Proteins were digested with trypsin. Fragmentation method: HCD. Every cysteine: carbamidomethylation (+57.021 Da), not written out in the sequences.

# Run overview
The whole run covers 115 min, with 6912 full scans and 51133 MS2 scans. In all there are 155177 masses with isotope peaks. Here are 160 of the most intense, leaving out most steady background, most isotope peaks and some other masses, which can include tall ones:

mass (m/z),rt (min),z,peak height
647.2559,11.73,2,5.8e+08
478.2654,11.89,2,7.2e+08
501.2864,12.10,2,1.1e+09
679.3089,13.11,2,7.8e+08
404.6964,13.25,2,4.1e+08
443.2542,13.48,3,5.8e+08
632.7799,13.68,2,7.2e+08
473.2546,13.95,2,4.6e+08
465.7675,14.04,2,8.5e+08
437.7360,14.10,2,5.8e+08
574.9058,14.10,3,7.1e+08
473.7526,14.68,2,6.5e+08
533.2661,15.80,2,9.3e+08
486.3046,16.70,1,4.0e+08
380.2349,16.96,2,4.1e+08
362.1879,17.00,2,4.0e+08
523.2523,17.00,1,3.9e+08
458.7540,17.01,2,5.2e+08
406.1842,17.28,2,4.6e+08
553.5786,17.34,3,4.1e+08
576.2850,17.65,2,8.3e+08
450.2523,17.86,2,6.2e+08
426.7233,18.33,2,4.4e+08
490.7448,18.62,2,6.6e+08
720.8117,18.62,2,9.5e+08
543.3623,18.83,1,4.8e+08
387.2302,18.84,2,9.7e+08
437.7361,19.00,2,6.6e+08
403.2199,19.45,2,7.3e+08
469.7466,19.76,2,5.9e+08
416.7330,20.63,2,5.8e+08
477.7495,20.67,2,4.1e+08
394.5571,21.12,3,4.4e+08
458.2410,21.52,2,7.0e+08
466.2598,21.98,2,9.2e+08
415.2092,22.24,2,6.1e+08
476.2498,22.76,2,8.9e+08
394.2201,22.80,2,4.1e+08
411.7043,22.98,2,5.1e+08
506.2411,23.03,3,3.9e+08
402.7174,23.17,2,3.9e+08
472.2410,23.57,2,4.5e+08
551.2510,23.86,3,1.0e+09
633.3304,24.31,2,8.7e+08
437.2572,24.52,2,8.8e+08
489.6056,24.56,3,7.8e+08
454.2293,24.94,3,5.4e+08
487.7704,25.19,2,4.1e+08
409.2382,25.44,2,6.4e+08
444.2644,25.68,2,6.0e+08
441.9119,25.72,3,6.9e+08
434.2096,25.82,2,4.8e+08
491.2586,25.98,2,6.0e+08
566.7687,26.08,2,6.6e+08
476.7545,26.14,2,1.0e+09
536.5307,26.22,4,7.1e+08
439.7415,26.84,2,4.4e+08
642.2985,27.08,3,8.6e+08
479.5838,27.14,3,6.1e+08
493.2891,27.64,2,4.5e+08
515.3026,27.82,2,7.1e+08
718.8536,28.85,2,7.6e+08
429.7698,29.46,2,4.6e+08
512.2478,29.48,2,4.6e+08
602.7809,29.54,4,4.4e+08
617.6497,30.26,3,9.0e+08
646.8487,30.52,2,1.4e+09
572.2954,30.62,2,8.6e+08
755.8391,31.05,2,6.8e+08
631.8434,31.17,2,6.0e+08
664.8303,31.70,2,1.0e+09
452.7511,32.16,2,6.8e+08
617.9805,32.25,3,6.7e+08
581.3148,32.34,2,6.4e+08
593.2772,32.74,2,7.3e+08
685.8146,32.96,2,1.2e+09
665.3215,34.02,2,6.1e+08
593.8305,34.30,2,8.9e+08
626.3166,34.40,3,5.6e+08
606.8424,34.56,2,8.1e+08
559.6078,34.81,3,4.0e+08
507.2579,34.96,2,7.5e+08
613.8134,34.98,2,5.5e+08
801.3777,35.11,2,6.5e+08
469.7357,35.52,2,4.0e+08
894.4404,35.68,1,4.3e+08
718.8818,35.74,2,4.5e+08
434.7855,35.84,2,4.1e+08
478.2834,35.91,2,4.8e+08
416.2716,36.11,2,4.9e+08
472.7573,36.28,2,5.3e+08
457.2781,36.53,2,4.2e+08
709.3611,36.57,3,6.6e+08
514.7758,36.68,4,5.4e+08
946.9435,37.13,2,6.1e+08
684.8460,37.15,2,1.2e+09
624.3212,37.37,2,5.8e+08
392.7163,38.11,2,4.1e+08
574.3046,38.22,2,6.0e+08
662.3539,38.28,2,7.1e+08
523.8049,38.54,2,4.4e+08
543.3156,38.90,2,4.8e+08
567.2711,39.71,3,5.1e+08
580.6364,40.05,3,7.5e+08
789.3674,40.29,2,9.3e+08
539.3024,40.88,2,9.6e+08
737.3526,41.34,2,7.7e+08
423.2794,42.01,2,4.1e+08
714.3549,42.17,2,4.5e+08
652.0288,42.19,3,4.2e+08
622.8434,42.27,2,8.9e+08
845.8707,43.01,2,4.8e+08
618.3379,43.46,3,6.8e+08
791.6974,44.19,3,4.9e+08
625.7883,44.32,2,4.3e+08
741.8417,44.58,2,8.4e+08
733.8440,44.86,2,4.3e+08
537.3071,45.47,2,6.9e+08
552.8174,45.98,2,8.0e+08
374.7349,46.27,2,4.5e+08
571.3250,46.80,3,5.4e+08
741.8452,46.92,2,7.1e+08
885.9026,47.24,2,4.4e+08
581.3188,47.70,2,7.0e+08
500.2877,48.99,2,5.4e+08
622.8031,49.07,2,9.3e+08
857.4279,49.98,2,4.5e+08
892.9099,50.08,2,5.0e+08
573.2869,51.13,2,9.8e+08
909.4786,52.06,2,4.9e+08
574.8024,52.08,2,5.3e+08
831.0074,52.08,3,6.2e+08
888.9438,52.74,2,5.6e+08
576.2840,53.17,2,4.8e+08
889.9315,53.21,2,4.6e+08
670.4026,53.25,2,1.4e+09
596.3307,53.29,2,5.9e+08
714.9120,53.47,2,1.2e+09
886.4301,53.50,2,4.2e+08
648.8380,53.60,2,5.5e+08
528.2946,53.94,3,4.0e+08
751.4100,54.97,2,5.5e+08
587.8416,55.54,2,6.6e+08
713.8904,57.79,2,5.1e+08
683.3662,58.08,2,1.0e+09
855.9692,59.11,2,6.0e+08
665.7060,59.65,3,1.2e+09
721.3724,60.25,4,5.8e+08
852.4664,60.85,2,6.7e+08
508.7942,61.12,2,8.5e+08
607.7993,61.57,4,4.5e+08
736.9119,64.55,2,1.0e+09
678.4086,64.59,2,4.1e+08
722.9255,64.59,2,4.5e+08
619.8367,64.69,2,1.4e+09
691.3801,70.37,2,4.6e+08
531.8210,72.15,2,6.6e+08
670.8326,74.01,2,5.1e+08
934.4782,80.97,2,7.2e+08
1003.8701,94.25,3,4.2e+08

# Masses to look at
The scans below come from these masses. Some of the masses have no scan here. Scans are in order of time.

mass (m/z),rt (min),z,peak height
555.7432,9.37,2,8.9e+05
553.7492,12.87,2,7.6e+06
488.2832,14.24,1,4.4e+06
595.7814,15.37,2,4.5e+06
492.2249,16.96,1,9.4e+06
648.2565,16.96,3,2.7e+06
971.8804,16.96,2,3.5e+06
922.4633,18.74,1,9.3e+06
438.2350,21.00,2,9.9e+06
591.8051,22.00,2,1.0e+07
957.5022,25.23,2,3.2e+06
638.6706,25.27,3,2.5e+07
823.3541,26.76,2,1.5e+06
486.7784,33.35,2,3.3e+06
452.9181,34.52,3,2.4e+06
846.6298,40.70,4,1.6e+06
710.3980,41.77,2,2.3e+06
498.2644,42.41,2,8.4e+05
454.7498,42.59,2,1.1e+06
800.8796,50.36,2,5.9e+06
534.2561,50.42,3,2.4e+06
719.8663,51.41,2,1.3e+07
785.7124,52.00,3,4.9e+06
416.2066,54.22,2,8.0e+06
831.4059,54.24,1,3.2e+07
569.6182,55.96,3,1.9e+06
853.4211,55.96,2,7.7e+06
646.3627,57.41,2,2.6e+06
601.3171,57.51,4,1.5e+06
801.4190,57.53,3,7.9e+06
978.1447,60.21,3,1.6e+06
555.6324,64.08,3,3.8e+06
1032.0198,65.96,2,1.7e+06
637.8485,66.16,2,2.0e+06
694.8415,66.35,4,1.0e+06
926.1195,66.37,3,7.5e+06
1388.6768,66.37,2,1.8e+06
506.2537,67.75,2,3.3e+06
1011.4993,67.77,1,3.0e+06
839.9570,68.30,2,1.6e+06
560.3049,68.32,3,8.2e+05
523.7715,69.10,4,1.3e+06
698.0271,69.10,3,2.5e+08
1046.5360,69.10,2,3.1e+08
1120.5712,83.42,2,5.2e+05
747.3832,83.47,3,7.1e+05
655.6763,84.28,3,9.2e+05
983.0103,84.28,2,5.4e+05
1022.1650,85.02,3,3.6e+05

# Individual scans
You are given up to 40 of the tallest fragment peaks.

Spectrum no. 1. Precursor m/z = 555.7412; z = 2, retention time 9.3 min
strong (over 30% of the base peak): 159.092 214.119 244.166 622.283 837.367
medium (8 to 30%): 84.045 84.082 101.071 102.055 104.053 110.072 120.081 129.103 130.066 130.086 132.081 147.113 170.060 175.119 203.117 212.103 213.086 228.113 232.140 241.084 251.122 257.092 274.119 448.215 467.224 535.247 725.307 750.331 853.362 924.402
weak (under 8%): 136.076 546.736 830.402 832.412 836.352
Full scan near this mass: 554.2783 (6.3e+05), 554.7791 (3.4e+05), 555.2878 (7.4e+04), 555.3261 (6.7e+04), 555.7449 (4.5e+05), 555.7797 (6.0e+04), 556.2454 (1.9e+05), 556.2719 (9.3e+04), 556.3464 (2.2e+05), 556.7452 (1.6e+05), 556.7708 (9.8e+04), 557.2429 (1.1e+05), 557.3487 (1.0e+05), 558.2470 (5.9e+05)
Marked peaks: Imm-E-H2O (84.05) | Imm-Q (101.07) | Imm-E (102.06) | Imm-W (159.09) | y(1) (175.12) | y(2) (232.14) | b(2) (274.12) | y(4) (448.22) | y(5) (535.25) | precursor-H2O 2+ (546.74) | y(6) (622.28) | y(7) (750.33) | y(8) (837.37) | y(9) (924.40)
Call: WSSQSSSEGR (90%)

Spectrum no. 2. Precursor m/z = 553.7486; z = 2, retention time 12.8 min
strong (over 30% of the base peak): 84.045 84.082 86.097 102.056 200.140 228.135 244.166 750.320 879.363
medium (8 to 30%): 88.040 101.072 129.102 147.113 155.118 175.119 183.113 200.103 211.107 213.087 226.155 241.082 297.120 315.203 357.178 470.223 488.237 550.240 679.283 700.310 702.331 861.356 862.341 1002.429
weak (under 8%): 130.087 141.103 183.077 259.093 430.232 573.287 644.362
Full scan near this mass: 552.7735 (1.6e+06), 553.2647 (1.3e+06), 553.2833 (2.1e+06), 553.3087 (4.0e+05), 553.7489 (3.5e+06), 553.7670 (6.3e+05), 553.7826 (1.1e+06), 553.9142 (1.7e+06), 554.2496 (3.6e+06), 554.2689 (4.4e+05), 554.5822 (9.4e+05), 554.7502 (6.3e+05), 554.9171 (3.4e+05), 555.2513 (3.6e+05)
Marked peaks: Imm-E-H2O (84.05) | Imm-L/I (86.10) | Imm-E (102.06) | y(1) (175.12) | a(2) (200.14) | b(2)-NH3 (211.11) | b(2) (228.14) | b(3) (357.18) | y(4) (550.24) | y(5) (679.28) | y(6) (750.32) | y(7)-H2O (861.36) | y(7)-NH3 (862.34) | y(7) (879.36)
Call: NLEAETNCR (99%)

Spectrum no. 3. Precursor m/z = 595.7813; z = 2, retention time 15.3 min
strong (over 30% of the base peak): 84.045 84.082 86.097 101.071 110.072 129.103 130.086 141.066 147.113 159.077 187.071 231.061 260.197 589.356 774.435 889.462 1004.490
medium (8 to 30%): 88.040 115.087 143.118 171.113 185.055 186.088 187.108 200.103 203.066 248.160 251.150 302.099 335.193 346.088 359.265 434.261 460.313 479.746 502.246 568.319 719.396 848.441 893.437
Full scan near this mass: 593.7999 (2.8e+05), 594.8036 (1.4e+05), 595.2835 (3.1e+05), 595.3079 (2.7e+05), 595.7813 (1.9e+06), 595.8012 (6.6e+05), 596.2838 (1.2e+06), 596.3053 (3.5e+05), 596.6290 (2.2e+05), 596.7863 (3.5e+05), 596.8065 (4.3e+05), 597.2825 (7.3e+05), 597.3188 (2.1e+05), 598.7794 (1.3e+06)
Marked peaks: Imm-E-H2O (84.05) | Imm-K-NH3 (84.08) | Imm-L/I (86.10) | Imm-D (88.04) | Imm-Q (101.07) | y(1)-H2O (129.10) | y(1)-NH3 (130.09) | y(1) (147.11) | a(2) (159.08) | int. GQ (186.09) | b(2) (187.07) | int. DD-CO (203.07) | int. DD (231.06) | y(2) (260.20) | b(3) (302.10) | int. DDD (346.09) | y(3) (359.27) | y(4) (460.31) | y(5) (589.36) | y(7) (774.44) | y(8) (889.46) | y(9) (1004.49)
Call: ADDDGQETVIK (99%)

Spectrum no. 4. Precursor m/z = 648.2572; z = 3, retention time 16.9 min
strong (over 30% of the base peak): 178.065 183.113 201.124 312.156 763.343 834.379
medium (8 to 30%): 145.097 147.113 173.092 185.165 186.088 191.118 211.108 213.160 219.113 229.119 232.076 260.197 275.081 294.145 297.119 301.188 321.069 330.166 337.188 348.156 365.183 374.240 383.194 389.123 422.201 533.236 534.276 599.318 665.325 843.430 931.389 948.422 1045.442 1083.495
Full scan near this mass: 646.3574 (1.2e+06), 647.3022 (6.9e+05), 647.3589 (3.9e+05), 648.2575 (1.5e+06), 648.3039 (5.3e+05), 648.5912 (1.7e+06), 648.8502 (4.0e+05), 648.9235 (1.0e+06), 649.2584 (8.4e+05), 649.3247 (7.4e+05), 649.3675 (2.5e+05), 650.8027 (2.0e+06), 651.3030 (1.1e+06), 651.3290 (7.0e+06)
Marked peaks: int. TA-CO (145.10) | y(1) (147.11) | int. TA (173.09) | int. NA (186.09) | a(2) (201.12) | b(2)-H2O (211.11) | b(2) (229.12) | int. AC (232.08) | y(2) (260.20) | int. CN (275.08) | b(3)-H2O (312.16) | int. CC (321.07) | b(3) (330.17) | y(3) (374.24) | b(4)-H2O (383.19) | int. CNN (389.12) | y(4) (534.28) | y(6) (763.34) | y(7) (834.38) | y(8)-NH3 (931.39) | y(8) (948.42) | y(9)-NH3 (1045.44)
Call: EVTACCCNNADNCNLK (99%)

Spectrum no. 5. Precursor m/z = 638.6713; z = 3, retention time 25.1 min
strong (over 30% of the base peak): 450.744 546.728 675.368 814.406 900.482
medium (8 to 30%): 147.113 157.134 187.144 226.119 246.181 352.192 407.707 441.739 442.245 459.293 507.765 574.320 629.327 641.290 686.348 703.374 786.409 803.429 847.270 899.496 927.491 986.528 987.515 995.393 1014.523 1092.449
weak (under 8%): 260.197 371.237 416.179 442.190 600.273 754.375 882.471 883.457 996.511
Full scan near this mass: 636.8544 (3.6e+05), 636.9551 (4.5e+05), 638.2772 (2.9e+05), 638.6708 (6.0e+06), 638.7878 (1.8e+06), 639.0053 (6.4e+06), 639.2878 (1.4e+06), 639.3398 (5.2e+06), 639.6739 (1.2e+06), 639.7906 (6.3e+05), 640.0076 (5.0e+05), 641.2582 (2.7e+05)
Marked peaks: y(1) (147.11) | a(2) (187.14) | int. PQ (226.12) | y(2) (260.20) | b(3) (371.24) | b(7) 2+ (407.71) | int. QTDA (416.18) | y(8)-H2O 2+ (441.74) | y(8) 2+ (450.74) | y(4) (459.29) | b(9) 2+ (507.77) | y(5) (574.32) | b(5) (629.33) | int. PQTDAQ (641.29) | y(6) (675.37) | b(6) (686.35) | a(7) (786.41) | y(7) (803.43) | b(7) (814.41) | y(8)-H2O (882.47) | y(8)-NH3 (883.46) | a(8) (899.50) | y(8) (900.48) | b(8) (927.49) | a(9) (986.53) | y(9) (987.52) | b(9)-H2O (996.51) | b(9) (1014.52)
Call: TIREEGQISPQTDAQLK (99%)

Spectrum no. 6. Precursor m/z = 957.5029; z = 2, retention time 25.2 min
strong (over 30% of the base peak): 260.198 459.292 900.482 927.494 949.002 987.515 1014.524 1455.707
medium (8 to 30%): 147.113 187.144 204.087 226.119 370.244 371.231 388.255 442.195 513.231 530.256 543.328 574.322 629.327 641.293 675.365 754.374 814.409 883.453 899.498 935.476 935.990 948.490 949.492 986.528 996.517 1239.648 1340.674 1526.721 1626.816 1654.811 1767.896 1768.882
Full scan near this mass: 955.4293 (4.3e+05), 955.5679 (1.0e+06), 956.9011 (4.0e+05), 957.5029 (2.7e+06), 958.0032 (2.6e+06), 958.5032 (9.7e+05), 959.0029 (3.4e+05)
Same neutral mass as scan 5, at another charge and at about the same time. Shared peaks include that scan's b(9), y(1), y(2), y(4), y(5), y(6), y(8) and y(9).
Marked peaks: y(1) (147.11) | a(2) (187.14) | int. PQ (226.12) | y(2) (260.20) | y(3)-H2O (370.24) | y(3)-NH3 (371.23) | y(3) (388.26) | int. PQTD (442.20) | y(4) (459.29) | int. PQTDA (513.23) | y(5) (574.32) | b(5) (629.33) | int. PQTDAQ (641.29) | y(6) (675.37) | b(7) (814.41) | y(8)-NH3 (883.45) | a(8) (899.50) | y(8) (900.48) | b(8) (927.49) | precursor-H2O 2+ (948.49) | a(9) (986.53) | y(9) (987.52) | b(9)-H2O (996.52) | b(9) (1014.52) | b(11) (1239.65) | b(12) (1340.67) | b(13) (1455.71) | a(15) (1626.82) | b(15) (1654.81) | b(16) (1767.90)
Call: TIREEGQISPQTDAQLK (99%)

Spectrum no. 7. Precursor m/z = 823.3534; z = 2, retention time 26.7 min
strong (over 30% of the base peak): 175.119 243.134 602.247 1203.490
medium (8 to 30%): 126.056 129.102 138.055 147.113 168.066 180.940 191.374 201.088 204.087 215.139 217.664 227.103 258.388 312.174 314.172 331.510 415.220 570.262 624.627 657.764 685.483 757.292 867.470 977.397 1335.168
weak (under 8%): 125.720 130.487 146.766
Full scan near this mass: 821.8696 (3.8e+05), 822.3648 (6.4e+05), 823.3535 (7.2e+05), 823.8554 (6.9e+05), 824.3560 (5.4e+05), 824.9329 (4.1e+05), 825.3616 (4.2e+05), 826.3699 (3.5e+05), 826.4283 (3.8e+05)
Marked peaks: y(1) (175.12) | int. EA (201.09) | a(2) (215.14) | int. EP (227.10) | b(2) (243.13) | y(2) (312.17) | b(3) (314.17) | y(4) (570.26) | y(9) 2+ (602.25) | y(10)-H2O 2+ (657.76) | y(7) (977.40) | y(9) (1203.49)
Call: LEAEPEYDEEEHR (99%)

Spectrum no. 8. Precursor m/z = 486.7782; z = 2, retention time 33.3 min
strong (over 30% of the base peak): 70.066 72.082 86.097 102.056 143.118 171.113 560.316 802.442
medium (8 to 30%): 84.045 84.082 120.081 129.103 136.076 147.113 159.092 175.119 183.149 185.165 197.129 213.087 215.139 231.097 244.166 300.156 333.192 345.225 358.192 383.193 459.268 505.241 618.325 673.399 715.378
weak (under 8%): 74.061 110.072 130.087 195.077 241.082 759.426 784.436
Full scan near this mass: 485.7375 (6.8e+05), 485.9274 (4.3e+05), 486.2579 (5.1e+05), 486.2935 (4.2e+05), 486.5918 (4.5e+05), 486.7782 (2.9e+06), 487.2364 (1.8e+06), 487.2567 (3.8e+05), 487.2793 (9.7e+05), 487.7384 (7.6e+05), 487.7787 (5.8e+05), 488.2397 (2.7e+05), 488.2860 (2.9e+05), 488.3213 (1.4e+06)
Marked peaks: Imm-T (74.06) | Imm-E-H2O (84.05) | Imm-L/I (86.10) | Imm-E (102.06) | a(2) (143.12) | b(2) (171.11) | y(1) (175.12) | int. LT-H2O (197.13) | int. LT (215.14) | b(3) (300.16) | y(3) (345.23) | y(4) (459.27) | y(5) (560.32) | y(6) (673.40) | y(7)-H2O (784.44) | y(7) (802.44)
Call: GLELTNGIR (90%) or GLELTNGLR (5%)
Mass alone cannot separate the I and L versions.

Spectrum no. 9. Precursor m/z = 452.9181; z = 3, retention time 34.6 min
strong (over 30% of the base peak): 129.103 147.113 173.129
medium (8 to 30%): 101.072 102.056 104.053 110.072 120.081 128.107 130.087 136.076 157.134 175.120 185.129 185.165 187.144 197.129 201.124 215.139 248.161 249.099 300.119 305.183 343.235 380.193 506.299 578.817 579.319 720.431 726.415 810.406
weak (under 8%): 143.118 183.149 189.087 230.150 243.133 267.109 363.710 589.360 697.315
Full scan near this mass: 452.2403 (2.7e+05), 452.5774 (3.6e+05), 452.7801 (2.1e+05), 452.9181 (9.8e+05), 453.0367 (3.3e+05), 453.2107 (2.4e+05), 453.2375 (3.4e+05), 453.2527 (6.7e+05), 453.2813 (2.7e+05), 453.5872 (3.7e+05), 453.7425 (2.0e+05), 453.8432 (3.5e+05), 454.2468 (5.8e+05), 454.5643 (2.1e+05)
Marked peaks: Imm-E (102.06) | Imm-H (110.07) | y(1)-H2O (129.10) | y(1)-NH3 (130.09) | y(1) (147.11) | a(2) (173.13) | int. TL-CO (187.14) | int. TL-H2O (197.13) | b(2) (201.12) | int. TL (215.14) | y(2)-H2O (230.15) | int. EI (243.13) | y(2) (248.16) | int. HE-H2O (249.10) | int. HE (267.11) | y(6) 2+ (363.71) | int. LHE (380.19) | y(10) 2+ (578.82) | y(10) 2+ isotope (579.32) | y(5) (589.36) | y(6) (726.42)
Call: TVDTTLHEIVTK (90%)

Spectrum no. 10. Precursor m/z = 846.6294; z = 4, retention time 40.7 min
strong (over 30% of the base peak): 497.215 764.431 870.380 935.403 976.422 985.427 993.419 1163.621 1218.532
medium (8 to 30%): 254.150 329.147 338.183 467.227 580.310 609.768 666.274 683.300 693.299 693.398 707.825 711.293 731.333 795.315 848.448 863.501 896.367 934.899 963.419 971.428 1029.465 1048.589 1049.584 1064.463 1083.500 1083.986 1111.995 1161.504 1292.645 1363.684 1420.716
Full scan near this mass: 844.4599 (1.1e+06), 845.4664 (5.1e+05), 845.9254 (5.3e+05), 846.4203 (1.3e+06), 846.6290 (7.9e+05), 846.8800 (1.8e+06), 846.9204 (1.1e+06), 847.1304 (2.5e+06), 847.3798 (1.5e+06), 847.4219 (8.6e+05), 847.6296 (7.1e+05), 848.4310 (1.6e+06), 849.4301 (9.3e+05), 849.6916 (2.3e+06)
Marked peaks: int. PVG (254.15) | y(8) 2+ (497.22) | y(11) 2+ (609.77) | y(5) (666.27) | a(6) (683.30) | y(13) 2+ (707.83) | b(6) (711.29) | b(13) 2+ (731.33) | y(6) (795.32) | b(15) 2+ (870.38) | y(7) (896.37) | b(16) 2+ (934.90) | b(16) 2+ isotope (935.40) | b(17)-H2O 2+ (976.42) | b(17) 2+ (985.43) | y(8) (993.42) | y(9) (1064.46) | b(19) 2+ (1083.50) | b(20) 2+ (1112.00) | y(10) (1161.50) | y(11) (1218.53)
Call: DIEESHPGRPDLDYDETPVGPAPTECTEEK (90%)

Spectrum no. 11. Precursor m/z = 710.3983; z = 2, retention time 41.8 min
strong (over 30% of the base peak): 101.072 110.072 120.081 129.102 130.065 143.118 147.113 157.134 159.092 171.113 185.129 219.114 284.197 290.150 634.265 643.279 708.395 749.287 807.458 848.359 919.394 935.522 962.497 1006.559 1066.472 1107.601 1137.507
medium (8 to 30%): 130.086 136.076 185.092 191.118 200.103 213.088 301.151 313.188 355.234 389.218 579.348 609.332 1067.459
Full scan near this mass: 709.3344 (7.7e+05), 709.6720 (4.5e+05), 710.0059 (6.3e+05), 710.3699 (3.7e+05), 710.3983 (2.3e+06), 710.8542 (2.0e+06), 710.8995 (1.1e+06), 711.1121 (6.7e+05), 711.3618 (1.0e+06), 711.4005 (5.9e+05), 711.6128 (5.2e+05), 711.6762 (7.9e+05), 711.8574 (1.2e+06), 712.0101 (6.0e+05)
Marked peaks: Imm-Q (101.07) | Imm-F (120.08) | y(1)-H2O (129.10) | y(1)-NH3 (130.09) | y(1) (147.11) | a(2) (157.13) | b(2) (185.13) | int. AQT (301.15) | b(3) (313.19) | y(5) (579.35) | y(11)-H2O 2+ (609.33) | y(6) (708.40) | y(7) (807.46) | y(8) (935.52) | y(9) (1006.56) | y(10) (1107.60)
Call: LAQTAQVETFALK (99%)
Another precursor seems to contribute: AVIAFAVDNDEEK (2+), giving b(2) (171.11) | b(3) (284.20) | b(4) (355.23) | y(5) (634.27) | y(7) (848.36) | y(9) (1066.47) | y(10) (1137.51)

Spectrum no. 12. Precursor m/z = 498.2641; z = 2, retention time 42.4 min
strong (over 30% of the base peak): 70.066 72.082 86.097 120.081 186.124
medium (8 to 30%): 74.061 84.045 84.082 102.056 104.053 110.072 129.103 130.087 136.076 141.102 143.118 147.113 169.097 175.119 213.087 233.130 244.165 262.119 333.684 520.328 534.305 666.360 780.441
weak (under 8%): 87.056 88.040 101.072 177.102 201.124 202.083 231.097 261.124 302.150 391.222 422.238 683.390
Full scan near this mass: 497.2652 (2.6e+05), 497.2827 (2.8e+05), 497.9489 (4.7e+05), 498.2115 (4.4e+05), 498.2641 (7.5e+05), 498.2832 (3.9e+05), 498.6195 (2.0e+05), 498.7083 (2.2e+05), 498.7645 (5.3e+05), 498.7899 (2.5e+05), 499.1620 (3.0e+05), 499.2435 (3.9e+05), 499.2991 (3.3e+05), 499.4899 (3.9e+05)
Marked peaks: Imm-P (70.07) | Imm-V (72.08) | Imm-T (74.06) | Imm-E-H2O (84.05) | Imm-K-NH3 (84.08) | a(1) (102.06) | Imm-F (120.08) | y(1)-H2O (129.10) | y(1)-NH3 (130.09) | y(1) (147.11) | y(2)-NH3 (201.12) | b(2)-H2O (213.09) | b(2) (231.10) | int. PFG (302.15) | y(6) 2+ (333.68) | y(4) (422.24) | y(6) (666.36)
Call: ETVPFGFAK (99%)

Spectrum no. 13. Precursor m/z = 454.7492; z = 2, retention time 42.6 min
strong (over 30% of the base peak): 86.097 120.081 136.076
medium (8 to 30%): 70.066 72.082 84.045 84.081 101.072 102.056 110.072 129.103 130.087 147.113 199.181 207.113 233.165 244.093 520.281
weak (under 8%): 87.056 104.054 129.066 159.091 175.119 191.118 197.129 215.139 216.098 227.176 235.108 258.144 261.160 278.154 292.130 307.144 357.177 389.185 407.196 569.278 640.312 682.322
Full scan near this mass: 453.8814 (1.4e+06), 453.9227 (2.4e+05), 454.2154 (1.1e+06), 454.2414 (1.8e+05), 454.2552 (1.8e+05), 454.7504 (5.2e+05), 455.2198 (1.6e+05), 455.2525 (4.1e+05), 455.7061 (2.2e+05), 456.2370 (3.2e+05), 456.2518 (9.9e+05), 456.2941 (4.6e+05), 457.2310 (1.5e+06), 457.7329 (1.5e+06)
Marked peaks: Imm-E-H2O (84.05) | Imm-K-NH3 (84.08) | Imm-L/I (86.10) | a(2) (101.07) | Imm-E (102.06) | Imm-M (104.05) | Imm-F (120.08) | b(2) (129.07) | y(1)-H2O (129.10) | y(1)-NH3 (130.09) | y(1) (147.11) | int. IL-CO (199.18) | int. IL (227.18) | int. FI-CO (233.17) | y(2)-H2O (258.14) | int. FI (261.16) | y(3)-H2O (389.19) | y(3) (407.20) | y(4) (520.28)
Call: GAFILMEK (98%)

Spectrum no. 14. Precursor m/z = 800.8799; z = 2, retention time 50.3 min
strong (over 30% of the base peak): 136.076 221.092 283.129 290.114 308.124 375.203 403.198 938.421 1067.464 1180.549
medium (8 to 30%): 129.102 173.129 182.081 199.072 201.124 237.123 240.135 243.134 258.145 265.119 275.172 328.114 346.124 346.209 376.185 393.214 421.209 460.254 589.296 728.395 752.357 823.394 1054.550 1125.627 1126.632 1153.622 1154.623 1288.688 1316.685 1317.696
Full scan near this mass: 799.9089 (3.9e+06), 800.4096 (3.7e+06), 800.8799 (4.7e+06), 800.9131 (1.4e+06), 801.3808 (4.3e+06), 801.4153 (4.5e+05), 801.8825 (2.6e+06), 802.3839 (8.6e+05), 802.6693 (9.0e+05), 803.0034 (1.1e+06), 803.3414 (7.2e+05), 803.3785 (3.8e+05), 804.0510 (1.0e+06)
Marked peaks: y(1)-H2O (129.10) | Imm-Y (136.08) | int. SI-CO (173.13) | int. SI (201.12) | b(2) (221.09) | int. LE (243.13) | y(2)-NH3 (258.15) | y(2) (275.17) | b(3)-H2O (290.11) | b(3) (308.12) | y(3) (346.21) | a(4) (393.21) | b(4)-H2O (403.20) | b(4) (421.21) | y(4) (460.25) | y(5) (589.30) | y(6) (752.36) | y(7) (823.39) | y(8) (938.42) | y(9) (1067.46) | y(10) (1180.55)
Call: YGSILEDAYENAQK (99%)

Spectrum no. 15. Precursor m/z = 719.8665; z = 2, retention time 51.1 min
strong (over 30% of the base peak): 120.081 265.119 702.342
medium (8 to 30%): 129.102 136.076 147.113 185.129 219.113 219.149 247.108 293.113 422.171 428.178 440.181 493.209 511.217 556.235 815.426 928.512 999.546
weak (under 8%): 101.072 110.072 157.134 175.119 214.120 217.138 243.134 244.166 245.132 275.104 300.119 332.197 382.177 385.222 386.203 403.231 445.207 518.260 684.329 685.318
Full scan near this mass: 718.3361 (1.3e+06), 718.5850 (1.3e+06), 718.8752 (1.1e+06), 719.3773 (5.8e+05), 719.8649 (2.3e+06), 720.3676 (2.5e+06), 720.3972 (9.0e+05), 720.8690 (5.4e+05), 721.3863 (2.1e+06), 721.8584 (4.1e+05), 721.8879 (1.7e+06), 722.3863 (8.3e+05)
Marked peaks: Imm-Q (101.07) | Imm-F (120.08) | y(1)-H2O (129.10) | Imm-Y (136.08) | y(1) (147.11) | int. AL-CO (157.13) | int. AL (185.13) | int. FA (219.11) | a(2) (265.12) | b(2)-H2O (275.10) | b(2) (293.11) | int. PSD (300.12) | int. FAL (332.20) | int. YFA (382.18) | y(3)-H2O (385.22) | y(3)-NH3 (386.20) | y(3) (403.23) | b(3)-H2O (422.17) | int. PSDQ (428.18) | b(3) (440.18) | b(4)-H2O (493.21) | b(4) (511.22) | y(4) (518.26) | int. PSDQQ (556.24) | y(6)-H2O (684.33) | y(6)-NH3 (685.32) | y(6) (702.34) | y(7) (815.43) | y(8) (928.51) | y(9) (999.55)
Call: EYFALLPSDQQK (99%)

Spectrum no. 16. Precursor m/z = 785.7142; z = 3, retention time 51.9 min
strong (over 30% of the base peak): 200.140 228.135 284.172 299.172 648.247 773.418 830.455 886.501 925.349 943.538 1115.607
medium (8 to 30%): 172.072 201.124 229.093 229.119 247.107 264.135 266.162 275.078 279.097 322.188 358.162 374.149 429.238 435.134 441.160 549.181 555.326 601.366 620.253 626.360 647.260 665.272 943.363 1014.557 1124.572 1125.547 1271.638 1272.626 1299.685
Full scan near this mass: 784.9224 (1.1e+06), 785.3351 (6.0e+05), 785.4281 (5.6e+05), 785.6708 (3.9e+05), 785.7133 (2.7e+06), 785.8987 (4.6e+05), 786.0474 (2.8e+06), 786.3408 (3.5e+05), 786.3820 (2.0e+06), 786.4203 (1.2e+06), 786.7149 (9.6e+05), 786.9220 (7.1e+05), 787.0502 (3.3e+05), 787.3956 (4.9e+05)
Marked peaks: int. GN (172.07) | int. GNG (229.09) | a(2) (264.14) | y(2)-H2O (266.16) | int. YD (279.10) | y(2) (284.17) | int. GQI (299.17) | int. CNV (374.15) | b(3)-NH3 (435.13) | b(4)-NH3 (549.18) | y(5) (555.33) | y(6) (626.36) | b(5)-H2O (647.26) | b(5)-NH3 (648.25) | b(5) (665.27) | y(8) (830.46) | b(7)-H2O (925.35) | b(7) (943.36) | y(9) (943.54) | y(13) (1299.69)
Call: QYCNVYDIGNGQIGFATAVHK (90%)
Another precursor seems to contribute: IDEVTQIGDVVVER (2+), giving b(2) (229.12) | b(3) (358.16) | y(5) (601.37) | y(7) (773.42) | y(8) (886.50) | y(9) (1014.56) | y(10) (1115.61)

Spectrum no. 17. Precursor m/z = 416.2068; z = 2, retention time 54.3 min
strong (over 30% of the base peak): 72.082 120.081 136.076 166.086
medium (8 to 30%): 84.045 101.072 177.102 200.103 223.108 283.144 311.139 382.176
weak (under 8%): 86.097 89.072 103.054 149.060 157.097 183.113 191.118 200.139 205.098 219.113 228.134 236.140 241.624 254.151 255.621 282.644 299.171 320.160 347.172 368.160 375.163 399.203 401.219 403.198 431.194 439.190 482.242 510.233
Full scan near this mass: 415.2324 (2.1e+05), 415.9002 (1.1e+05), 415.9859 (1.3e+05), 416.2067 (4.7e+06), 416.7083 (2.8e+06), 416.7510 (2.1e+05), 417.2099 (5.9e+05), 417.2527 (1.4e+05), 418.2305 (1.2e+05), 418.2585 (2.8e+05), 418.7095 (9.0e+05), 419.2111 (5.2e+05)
Marked peaks: Imm-V (72.08) | Imm-Q-NH3 (84.05) | Imm-Q (101.07) | Imm-F (120.08) | Imm-Y (136.08) | int. VG (157.10) | y(1) (166.09) | int. FA-CO (191.12) | int. AQ (200.10) | int. QV-CO (200.14) | y(2)-H2O (205.10) | int. FA (219.11) | y(2) (223.11) | int. QV (228.13) | a(2) (283.14) | int. AQV (299.17) | b(2) (311.14) | int. FAQ (347.17) | b(3) (382.18) | a(4) (482.24) | b(4) (510.23)
Call: YFAQVGF (95%)

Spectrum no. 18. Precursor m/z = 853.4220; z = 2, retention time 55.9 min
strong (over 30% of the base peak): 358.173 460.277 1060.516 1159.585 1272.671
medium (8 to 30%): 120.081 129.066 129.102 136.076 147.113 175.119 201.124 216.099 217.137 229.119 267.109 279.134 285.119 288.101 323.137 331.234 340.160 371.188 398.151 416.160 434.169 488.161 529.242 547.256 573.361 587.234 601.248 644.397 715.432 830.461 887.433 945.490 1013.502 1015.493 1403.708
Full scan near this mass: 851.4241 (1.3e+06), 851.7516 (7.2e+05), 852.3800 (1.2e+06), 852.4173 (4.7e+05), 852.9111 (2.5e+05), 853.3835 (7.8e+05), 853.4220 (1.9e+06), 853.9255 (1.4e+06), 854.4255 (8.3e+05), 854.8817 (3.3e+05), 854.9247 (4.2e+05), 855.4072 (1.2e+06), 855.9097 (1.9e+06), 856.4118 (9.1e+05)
Marked peaks: b(2) (129.07) | y(1)-H2O (129.10) | y(1) (147.11) | b(3) (216.10) | b(4)-H2O (285.12) | y(3) (331.23) | b(5)-H2O (416.16) | b(5) (434.17) | y(4) (460.28) | b(6)-H2O (529.24) | b(6) (547.26) | y(5) (573.36) | y(6) (644.40) | y(7) (715.43) | y(8) (830.46) | y(9) (945.49) | y(10) (1060.52) | y(11) (1159.59) | y(12) (1272.67) | y(13) (1403.71)
Call: GASSMIVDDDAAIEALK (99%)

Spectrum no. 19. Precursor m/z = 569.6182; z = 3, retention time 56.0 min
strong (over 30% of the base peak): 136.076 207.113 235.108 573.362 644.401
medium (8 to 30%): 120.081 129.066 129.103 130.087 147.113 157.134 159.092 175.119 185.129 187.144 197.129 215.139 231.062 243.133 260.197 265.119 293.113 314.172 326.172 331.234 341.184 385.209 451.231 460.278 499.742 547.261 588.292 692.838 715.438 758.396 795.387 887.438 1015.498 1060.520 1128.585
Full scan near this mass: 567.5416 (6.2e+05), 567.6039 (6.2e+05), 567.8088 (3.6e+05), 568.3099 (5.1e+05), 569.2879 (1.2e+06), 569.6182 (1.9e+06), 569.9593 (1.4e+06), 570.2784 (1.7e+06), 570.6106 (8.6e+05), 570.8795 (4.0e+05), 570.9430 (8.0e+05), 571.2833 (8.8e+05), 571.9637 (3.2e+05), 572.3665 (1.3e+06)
Marked peaks: b(2) (129.07) | y(1)-H2O (129.10) | y(1)-NH3 (130.09) | y(1) (147.11) | y(2) (260.20) | int. AIE (314.17) | y(3) (331.23) | int. AAIE (385.21) | y(4) (460.28) | b(6) (547.26) | y(5) (573.36) | y(6) (644.40) | y(7) (715.44) | y(10) (1060.52)
Call: GASSMIVDDDAAIEALK picked at isotope +1 (99%)

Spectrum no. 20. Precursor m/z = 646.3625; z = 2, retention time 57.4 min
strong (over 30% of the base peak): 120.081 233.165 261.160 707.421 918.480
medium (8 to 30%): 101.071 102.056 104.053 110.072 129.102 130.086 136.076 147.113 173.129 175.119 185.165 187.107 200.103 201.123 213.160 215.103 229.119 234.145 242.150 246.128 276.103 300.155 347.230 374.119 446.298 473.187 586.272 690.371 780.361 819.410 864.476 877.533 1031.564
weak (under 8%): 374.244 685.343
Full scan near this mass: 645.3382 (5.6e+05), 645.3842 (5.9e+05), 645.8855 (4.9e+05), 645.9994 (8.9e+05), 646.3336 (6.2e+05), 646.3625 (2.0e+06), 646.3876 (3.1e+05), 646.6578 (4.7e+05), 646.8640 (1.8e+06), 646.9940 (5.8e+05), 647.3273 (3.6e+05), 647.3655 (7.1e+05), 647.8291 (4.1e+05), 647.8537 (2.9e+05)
Marked peaks: Imm-E (102.06) | Imm-F (120.08) | y(1)-H2O (129.10) | y(1)-NH3 (130.09) | y(1) (147.11) | int. LS-CO (173.13) | int. IV-CO (185.17) | int. DV-CO (187.11) | int. LS (201.12) | int. IV (213.16) | int. DV (215.10) | int. VE (229.12) | a(2) (233.17) | y(2) (234.15) | b(2) (261.16) | y(3) (347.23) | int. EED (374.12) | b(3) (374.24) | y(4) (446.30) | int. VEED (473.19) | y(6) (690.37) | y(7) (819.41) | y(8) (918.48) | y(9) (1031.56)
Call: LFIVEEDVLSK (99%)

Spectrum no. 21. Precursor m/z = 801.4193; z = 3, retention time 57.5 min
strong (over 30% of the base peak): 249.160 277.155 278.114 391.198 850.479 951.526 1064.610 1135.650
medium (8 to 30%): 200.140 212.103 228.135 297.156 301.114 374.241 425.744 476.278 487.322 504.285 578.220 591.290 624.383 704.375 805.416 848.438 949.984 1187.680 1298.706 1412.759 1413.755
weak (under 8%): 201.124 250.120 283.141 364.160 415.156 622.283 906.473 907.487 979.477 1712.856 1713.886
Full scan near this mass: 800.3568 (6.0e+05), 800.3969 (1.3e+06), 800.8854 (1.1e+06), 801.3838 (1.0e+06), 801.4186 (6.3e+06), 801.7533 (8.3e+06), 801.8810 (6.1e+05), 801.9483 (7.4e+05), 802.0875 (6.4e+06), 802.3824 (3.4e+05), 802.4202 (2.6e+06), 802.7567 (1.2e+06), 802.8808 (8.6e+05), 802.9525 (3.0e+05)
Marked peaks: int. NL-CO (200.14) | int. LS (201.12) | int. NL (228.14) | a(2) (249.16) | int. YN-CO (250.12) | b(2) (277.16) | int. YN (278.11) | int. DGQ (301.11) | int. PEH (364.16) | y(3) (374.24) | b(3) (391.20) | int. DGQN (415.16) | y(7) 2+ (425.74) | y(4) (487.32) | b(4) (504.29) | int. PEHLN (591.29) | y(5) (624.38) | int. PEHLNI (704.38) | b(7) (805.42) | y(7) (850.48) | y(16) 2+ (906.47) | y(17) 2+ (949.98) | y(8) (951.53) | y(9) (1064.61) | y(10) (1135.65) | y(11) (1298.71) | y(12) (1412.76) | y(12) isotope (1413.76) | y(15) (1712.86)
Call: LYNLSVDGQNYALTPEHLNIK (99%)

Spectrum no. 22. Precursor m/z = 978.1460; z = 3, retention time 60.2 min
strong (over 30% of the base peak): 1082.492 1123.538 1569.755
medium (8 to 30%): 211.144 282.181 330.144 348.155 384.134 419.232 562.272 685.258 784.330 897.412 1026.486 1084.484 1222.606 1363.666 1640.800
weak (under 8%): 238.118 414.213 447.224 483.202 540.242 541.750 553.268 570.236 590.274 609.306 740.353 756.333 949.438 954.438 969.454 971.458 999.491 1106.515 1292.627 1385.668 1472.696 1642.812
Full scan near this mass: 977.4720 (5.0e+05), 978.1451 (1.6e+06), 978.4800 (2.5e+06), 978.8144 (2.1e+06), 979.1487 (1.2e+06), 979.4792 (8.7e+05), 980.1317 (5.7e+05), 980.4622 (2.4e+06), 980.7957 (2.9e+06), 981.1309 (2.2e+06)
Marked peaks: int. PI (211.14) | int. PIA (282.18) | int. PSY-H2O (330.14) | int. PSY (348.16) | b(3) (384.13) | int. PSYV (447.22) | b(4) (483.20) | y(4) (540.24) | b(10) 2+ (541.75) | y(10)-H2O 2+ (553.27) | y(10) 2+ (562.27) | b(5) (570.24) | b(11) 2+ (590.27) | b(6) (685.26) | y(6) (740.35) | a(7) (756.33) | b(7) (784.33) | b(8) (897.41) | b(9) (954.44) | y(9) (1026.49) | b(10) (1082.49) | y(10)-NH3 (1106.52) | y(10) (1123.54) | y(11) (1222.61) | b(12) (1292.63) | b(13) (1363.67) | y(12) (1385.67) | y(13) (1472.70) | y(14) (1569.76) | y(15) (1640.80)
Call: MDHVSDVLGQPIAPSYVPGTQSLYSDR (99%)

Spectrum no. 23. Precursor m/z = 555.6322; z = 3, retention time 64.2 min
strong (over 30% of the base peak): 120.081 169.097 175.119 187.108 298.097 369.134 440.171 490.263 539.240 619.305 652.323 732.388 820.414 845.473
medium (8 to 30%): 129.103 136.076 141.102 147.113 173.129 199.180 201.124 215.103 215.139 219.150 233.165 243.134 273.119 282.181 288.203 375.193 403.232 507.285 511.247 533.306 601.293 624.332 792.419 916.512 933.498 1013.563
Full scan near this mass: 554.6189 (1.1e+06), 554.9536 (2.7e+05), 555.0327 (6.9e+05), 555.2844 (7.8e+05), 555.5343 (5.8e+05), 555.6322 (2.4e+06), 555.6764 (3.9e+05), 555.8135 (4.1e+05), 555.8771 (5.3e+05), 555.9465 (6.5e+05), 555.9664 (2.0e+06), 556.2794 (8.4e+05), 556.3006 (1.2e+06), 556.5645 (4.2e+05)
Marked peaks: int. PA-CO (141.10) | int. PA (169.10) | int. SL-CO (173.13) | y(1) (175.12) | int. SL (201.12) | int. LE-CO (215.14) | int. LE (243.13) | y(2)-NH3 (273.12) | int. IPA (282.18) | b(2) (298.10) | b(3) (369.13) | b(7) 2+ (375.19) | y(3) (403.23) | b(4) (440.17) | y(4) (490.26) | y(9) 2+ (507.29) | a(5) (511.25) | b(5) (539.24) | y(5)-H2O (601.29) | y(5) (619.31) | a(6) (624.33) | b(6) (652.32) | y(6) (732.39) | a(8) (792.42) | b(8) (820.41) | y(7) (845.47) | y(8) (916.51) | b(9) (933.50) | y(9) (1013.56)
Call: CHAAVIPALLESLDR (99%)

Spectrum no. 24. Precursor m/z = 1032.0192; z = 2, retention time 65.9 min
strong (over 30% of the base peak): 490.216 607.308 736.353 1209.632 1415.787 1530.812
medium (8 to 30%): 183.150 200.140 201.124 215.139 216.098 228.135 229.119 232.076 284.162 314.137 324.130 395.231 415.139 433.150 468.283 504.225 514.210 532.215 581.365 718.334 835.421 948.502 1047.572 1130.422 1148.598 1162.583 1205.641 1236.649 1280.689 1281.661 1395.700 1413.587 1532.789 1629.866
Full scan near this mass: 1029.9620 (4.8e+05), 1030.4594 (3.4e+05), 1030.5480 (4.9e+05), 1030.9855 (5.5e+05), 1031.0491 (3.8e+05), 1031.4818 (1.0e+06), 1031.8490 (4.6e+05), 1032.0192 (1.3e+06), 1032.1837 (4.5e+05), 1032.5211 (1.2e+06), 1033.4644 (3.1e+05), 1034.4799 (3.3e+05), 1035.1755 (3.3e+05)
Marked peaks: int. TV (201.12) | int. VE (229.12) | int. CA (232.08) | y(3) (395.23) | b(5)-H2O (415.14) | b(5) (433.15) | int. PLGTV (468.28) | a(6) (504.23) | b(6)-H2O (514.21) | b(6) (532.22) | int. PLGTVL (581.37) | y(5) (607.31) | y(6)-H2O (718.33) | y(6) (736.35) | y(7) (835.42) | y(8) (948.50) | y(9) (1047.57) | y(11) (1205.64) | y(13) (1415.79) | y(14) (1530.81) | y(15) (1629.87)
Call: GGSCAVDPLGTVLVEPDFTK picked at isotope +1 (99%)

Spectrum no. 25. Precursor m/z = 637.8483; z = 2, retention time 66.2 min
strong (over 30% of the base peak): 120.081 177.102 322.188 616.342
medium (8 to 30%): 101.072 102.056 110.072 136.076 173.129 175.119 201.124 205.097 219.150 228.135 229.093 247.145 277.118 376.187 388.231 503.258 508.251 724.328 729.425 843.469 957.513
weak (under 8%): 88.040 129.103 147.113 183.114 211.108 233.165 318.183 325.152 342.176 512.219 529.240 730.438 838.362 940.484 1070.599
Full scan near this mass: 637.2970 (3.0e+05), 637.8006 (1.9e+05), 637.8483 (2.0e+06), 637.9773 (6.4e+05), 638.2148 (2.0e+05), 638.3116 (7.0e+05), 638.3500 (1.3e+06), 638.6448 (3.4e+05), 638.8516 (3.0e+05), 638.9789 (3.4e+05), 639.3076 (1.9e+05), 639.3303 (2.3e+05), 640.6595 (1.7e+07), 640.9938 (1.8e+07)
Marked peaks: Imm-D (88.04) | Imm-F (120.08) | y(1) (175.12) | a(2) (177.10) | b(2) (205.10) | int. LN (228.14) | int. NN (229.09) | b(3) (318.18) | int. LNN (342.18) | y(3) (388.23) | y(4) (503.26) | b(5)-NH3 (529.24) | y(5) (616.34) | y(6) (729.43) | y(7) (843.47) | y(8)-NH3 (940.48) | y(8) (957.51) | y(9) (1070.60)
Call: GFLNNLIDNVR (99%)

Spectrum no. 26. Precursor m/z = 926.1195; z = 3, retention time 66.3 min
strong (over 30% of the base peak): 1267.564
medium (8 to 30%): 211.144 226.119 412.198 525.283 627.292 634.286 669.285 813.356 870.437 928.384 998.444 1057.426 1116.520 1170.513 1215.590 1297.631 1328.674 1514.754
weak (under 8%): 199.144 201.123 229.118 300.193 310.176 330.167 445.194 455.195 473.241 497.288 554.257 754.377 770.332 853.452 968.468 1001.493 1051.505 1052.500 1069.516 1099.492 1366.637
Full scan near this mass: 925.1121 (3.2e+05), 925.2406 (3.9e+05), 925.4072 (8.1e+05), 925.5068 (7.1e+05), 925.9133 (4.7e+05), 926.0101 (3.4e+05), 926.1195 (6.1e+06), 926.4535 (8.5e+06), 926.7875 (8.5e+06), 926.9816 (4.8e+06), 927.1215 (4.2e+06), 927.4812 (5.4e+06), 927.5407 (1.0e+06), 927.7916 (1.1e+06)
Marked peaks: b(2) (199.14) | int. VT (201.12) | int. PI (211.14) | int. EV (229.12) | b(3) (300.19) | int. DTI (330.17) | int. EVDT (445.19) | int. PNNEV (554.26) | y(5) (627.29) | y(11) 2+ (634.29) | int. PNNEVD (669.29) | b(7) (754.38) | y(7) (813.36) | b(8) (853.45) | y(8) (928.38) | b(9) (968.47) | b(10)-H2O (1051.51) | b(10)-NH3 (1052.50) | y(9) (1057.43) | b(10) (1069.52) | y(10) (1170.51) | y(11) (1267.56) | b(12) (1297.63) | y(12) (1366.64)
Call: VVTPNNEVDTIDIVPIEDGESYAMR (99%)

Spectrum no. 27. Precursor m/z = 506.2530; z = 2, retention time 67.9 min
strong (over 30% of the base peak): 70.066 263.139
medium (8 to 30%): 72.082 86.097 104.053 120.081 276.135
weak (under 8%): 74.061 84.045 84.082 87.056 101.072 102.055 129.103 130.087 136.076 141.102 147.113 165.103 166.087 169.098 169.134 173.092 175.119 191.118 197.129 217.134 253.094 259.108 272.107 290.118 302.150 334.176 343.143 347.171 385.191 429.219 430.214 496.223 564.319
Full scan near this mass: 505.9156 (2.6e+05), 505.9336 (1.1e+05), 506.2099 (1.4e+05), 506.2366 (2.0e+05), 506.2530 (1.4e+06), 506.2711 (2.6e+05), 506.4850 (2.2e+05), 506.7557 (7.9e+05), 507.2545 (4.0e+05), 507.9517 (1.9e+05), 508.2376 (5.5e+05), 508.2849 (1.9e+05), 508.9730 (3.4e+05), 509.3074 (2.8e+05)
Marked peaks: Imm-P (70.07) | Imm-T (74.06) | Imm-Q-NH3 (84.05) | Imm-L/I (86.10) | Imm-Q (101.07) | Imm-M (104.05) | Imm-F (120.08) | int. AP-CO (141.10) | y(1) (166.09) | int. AP (169.10) | int. TA (173.09) | b(2)-NH3 (259.11) | y(2) (263.14) | int. GMT-H2O (272.11) | b(2) (276.14) | int. GMT (290.12) | y(3) (334.18) | b(4)-NH3 (429.22) | int. QIGM (430.21)
Call: FQIGMTAPF (95%)

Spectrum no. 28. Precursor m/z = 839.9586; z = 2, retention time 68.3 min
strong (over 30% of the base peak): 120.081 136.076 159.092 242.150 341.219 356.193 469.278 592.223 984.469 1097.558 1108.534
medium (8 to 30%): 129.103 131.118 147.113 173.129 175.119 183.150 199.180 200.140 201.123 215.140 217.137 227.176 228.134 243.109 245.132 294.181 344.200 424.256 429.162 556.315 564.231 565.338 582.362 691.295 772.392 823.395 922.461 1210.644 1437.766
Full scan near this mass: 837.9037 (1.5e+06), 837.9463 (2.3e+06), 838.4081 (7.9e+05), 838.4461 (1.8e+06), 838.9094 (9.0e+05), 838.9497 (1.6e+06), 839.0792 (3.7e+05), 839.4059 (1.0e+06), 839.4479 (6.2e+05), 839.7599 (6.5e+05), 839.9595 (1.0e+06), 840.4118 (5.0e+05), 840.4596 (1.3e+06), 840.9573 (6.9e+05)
Marked peaks: Imm-F (120.08) | y(1)-H2O (129.10) | Imm-Y (136.08) | y(1) (147.11) | int. LL-CO (199.18) | int. NL-CO (200.14) | int. LL (227.18) | int. NL (228.13) | b(2) (242.15) | int. QN (243.11) | y(2) (294.18) | int. NLL (341.22) | b(3) (356.19) | int. PDTD (429.16) | b(4) (469.28) | y(4) (556.32) | b(5)-NH3 (565.34) | b(5) (582.36) | int. PDTDY (592.22) | int. PDTDYV (691.30) | y(6) (772.39) | y(8) (984.47) | y(9) (1097.56) | y(10) (1210.64) | y(12) (1437.77)
Call: IQNLLLPDTDYVFK (99%)

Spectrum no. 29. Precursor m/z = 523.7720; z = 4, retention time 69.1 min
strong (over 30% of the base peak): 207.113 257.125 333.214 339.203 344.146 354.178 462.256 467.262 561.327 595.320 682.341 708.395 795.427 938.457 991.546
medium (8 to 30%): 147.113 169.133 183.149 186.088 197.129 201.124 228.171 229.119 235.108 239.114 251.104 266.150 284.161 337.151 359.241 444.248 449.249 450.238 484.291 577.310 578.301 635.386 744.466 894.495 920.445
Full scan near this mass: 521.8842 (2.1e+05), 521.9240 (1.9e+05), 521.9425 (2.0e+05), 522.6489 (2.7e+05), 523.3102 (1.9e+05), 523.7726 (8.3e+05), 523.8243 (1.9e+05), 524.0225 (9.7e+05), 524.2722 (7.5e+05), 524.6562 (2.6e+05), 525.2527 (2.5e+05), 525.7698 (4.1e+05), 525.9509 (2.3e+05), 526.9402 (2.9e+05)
Marked peaks: y(1) (147.11) | int. PV-CO (169.13) | int. PV (197.13) | int. LD-CO (201.12) | int. SF-CO (207.11) | y(2)-H2O (228.17) | int. LD (229.12) | int. SF (235.11) | b(2)-H2O (239.11) | b(2) (257.13) | int. PVS-H2O (266.15) | int. PVS (284.16) | y(3) (333.21) | b(3)-NH3 (337.15) | int. QPL (339.20) | int. LDD (344.15) | b(3) (354.18) | y(4)-H2O (444.25) | b(4)-H2O (449.25) | b(4)-NH3 (450.24) | y(4) (462.26) | b(4) (467.26) | y(5) (561.33) | b(5)-H2O (577.31) | b(5) (595.32) | int. PLQLDD (682.34) | y(7) (795.43) | y(8) (894.50) | b(8)-H2O (920.45) | b(8) (938.46) | y(9) (991.55)
Call: QQPLQLDDYPVSFVESVK (99%)

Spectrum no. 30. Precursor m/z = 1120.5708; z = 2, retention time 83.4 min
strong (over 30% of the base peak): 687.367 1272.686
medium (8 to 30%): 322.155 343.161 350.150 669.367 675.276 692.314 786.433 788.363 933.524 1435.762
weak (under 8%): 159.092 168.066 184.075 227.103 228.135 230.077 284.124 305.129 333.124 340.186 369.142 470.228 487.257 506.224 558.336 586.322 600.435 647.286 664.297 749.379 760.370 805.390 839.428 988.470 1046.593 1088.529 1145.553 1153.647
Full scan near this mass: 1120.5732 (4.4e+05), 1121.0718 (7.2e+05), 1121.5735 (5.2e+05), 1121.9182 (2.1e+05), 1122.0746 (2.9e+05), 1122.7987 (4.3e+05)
Marked peaks: Imm-W (159.09) | int. PE (227.10) | int. NI (228.14) | int. DN (230.08) | int. PGE (284.12) | a(2) (322.16) | int. PEL (340.19) | int. LDN (343.16) | b(2) (350.15) | int. PGESV (470.23) | int. PELF (487.26) | int. YLDN (506.22) | int. PELFV (586.32) | y(7)-H2O (669.37) | b(5)-NH3 (675.28) | y(7) (687.37) | b(5) (692.31) | y(8) (786.43) | b(6)-NH3 (788.36) | b(6) (805.39) | y(10) (1046.59) | y(12) (1272.69) | y(13) (1435.76)
Call: WYLDNIYPELFVPGESVAK (90%)

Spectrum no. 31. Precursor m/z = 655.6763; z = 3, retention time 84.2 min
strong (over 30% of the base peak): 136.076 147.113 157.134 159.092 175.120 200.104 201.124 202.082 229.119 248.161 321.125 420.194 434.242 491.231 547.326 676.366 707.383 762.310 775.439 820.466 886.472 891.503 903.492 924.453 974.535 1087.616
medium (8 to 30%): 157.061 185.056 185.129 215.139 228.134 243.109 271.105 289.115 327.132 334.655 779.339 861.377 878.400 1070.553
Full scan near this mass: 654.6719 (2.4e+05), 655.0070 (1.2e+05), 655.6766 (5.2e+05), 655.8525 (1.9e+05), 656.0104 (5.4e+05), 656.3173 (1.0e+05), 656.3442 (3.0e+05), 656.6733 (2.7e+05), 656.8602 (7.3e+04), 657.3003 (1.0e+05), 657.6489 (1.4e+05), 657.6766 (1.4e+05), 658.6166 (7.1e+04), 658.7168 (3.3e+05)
Marked peaks: y(1) (147.11) | int. LA-CO (157.13) | Imm-W (159.09) | b(2)-NH3 (185.06) | int. LA (185.13) | int. AQ (200.10) | int. VE-CO (201.12) | b(2) (202.08) | int. QV (228.13) | int. VE (229.12) | int. NQ (243.11) | y(2) (248.16) | b(3)-H2O (271.11) | b(3) (289.12) | y(3) (434.24) | y(4) (547.33) | y(5) (676.37) | b(7)-NH3 (762.31) | y(6) (775.44) | b(7) (779.34) | b(8)-NH3 (861.38) | b(8) (878.40) | y(7)-NH3 (886.47) | y(7) (903.49) | y(8) (974.54) | y(9) (1087.62)
Call: SNSFTNQVLAQVELWTK (99%)

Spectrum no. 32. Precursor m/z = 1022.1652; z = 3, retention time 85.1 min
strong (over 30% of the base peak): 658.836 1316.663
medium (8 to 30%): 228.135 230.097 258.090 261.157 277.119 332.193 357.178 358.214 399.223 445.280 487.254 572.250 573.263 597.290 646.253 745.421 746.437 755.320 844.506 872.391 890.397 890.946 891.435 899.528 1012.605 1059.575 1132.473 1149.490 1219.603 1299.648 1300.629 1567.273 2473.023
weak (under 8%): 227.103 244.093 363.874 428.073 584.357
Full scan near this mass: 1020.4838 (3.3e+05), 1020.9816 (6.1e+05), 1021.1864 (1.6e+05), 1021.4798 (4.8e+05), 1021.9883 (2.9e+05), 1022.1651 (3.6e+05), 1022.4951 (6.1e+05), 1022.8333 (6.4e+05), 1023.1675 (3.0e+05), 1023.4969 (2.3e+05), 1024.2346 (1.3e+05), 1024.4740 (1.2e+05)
Marked peaks: int. EP (227.10) | b(2) (228.14) | int. PC-CO (230.10) | int. EN (244.09) | int. PC (258.09) | y(2) (261.16) | int. EF (277.12) | y(3) (332.19) | b(3) (357.18) | int. PIF (358.21) | y(4) (445.28) | int. EPIF (487.25) | int. PCTNV (572.25) | b(5)-H2O (573.26) | y(12) 2+ (658.84) | y(7) (745.42) | y(10) (1059.58) | b(9)-NH3 (1132.47) | b(9) (1149.49) | y(11) (1219.60) | y(12)-NH3 (1299.65) | y(12) (1316.66)
Call: NIEFSWENEPIFEIPCTNVSNVIANK (90%)

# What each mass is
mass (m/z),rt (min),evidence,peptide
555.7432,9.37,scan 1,WSSQSSSEGR
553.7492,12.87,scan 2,NLEAETNCR
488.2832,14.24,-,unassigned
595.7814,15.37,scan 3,ADDDGQETVIK
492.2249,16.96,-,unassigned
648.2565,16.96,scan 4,EVTACCCNNADNCNLK
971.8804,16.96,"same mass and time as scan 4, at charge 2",EVTACCCNNADNCNLK
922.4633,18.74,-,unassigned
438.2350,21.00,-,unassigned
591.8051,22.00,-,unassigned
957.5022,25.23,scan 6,TIREEGQISPQTDAQLK
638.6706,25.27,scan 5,TIREEGQISPQTDAQLK
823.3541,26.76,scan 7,LEAEPEYDEEEHR
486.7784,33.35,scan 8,GLELTNGIR
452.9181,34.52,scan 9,TVDTTLHEIVTK
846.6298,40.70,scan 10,DIEESHPGRPDLDYDETPVGPAPTECTEEK
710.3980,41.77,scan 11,LAQTAQVETFALK
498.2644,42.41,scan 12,ETVPFGFAK
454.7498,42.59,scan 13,GAFILMEK
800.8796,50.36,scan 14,YGSILEDAYENAQK
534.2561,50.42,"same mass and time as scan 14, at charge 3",YGSILEDAYENAQK
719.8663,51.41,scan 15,EYFALLPSDQQK
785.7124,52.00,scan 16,QYCNVYDIGNGQIGFATAVHK
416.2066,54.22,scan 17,YFAQVGF
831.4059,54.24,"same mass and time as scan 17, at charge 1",YFAQVGF
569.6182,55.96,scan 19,GASSMIVDDDAAIEALK picked at isotope +1
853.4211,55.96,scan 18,GASSMIVDDDAAIEALK
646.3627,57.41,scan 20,LFIVEEDVLSK
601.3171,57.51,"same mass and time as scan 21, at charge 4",LYNLSVDGQNYALTPEHLNIK
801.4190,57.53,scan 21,LYNLSVDGQNYALTPEHLNIK
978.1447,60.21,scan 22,MDHVSDVLGQPIAPSYVPGTQSLYSDR
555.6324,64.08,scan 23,CHAAVIPALLESLDR
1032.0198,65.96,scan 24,GGSCAVDPLGTVLVEPDFTK picked at isotope +1
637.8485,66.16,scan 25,GFLNNLIDNVR
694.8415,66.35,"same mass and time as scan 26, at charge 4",VVTPNNEVDTIDIVPIEDGESYAMR
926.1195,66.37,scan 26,VVTPNNEVDTIDIVPIEDGESYAMR
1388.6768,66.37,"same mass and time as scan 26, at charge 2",VVTPNNEVDTIDIVPIEDGESYAMR
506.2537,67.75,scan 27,FQIGMTAPF
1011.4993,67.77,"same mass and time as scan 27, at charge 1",FQIGMTAPF
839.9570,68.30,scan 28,IQNLLLPDTDYVFK
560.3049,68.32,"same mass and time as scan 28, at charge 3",IQNLLLPDTDYVFK
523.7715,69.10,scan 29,QQPLQLDDYPVSFVESVK
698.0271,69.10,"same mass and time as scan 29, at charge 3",QQPLQLDDYPVSFVESVK
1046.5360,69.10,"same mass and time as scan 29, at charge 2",QQPLQLDDYPVSFVESVK
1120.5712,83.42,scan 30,WYLDNIYPELFVPGESVAK
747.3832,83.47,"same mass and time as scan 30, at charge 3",WYLDNIYPELFVPGESVAK
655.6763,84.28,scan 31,SNSFTNQVLAQVELWTK
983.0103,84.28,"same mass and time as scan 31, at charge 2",SNSFTNQVLAQVELWTK
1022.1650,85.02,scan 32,NIEFSWENEPIFEIPCTNVSNVIANK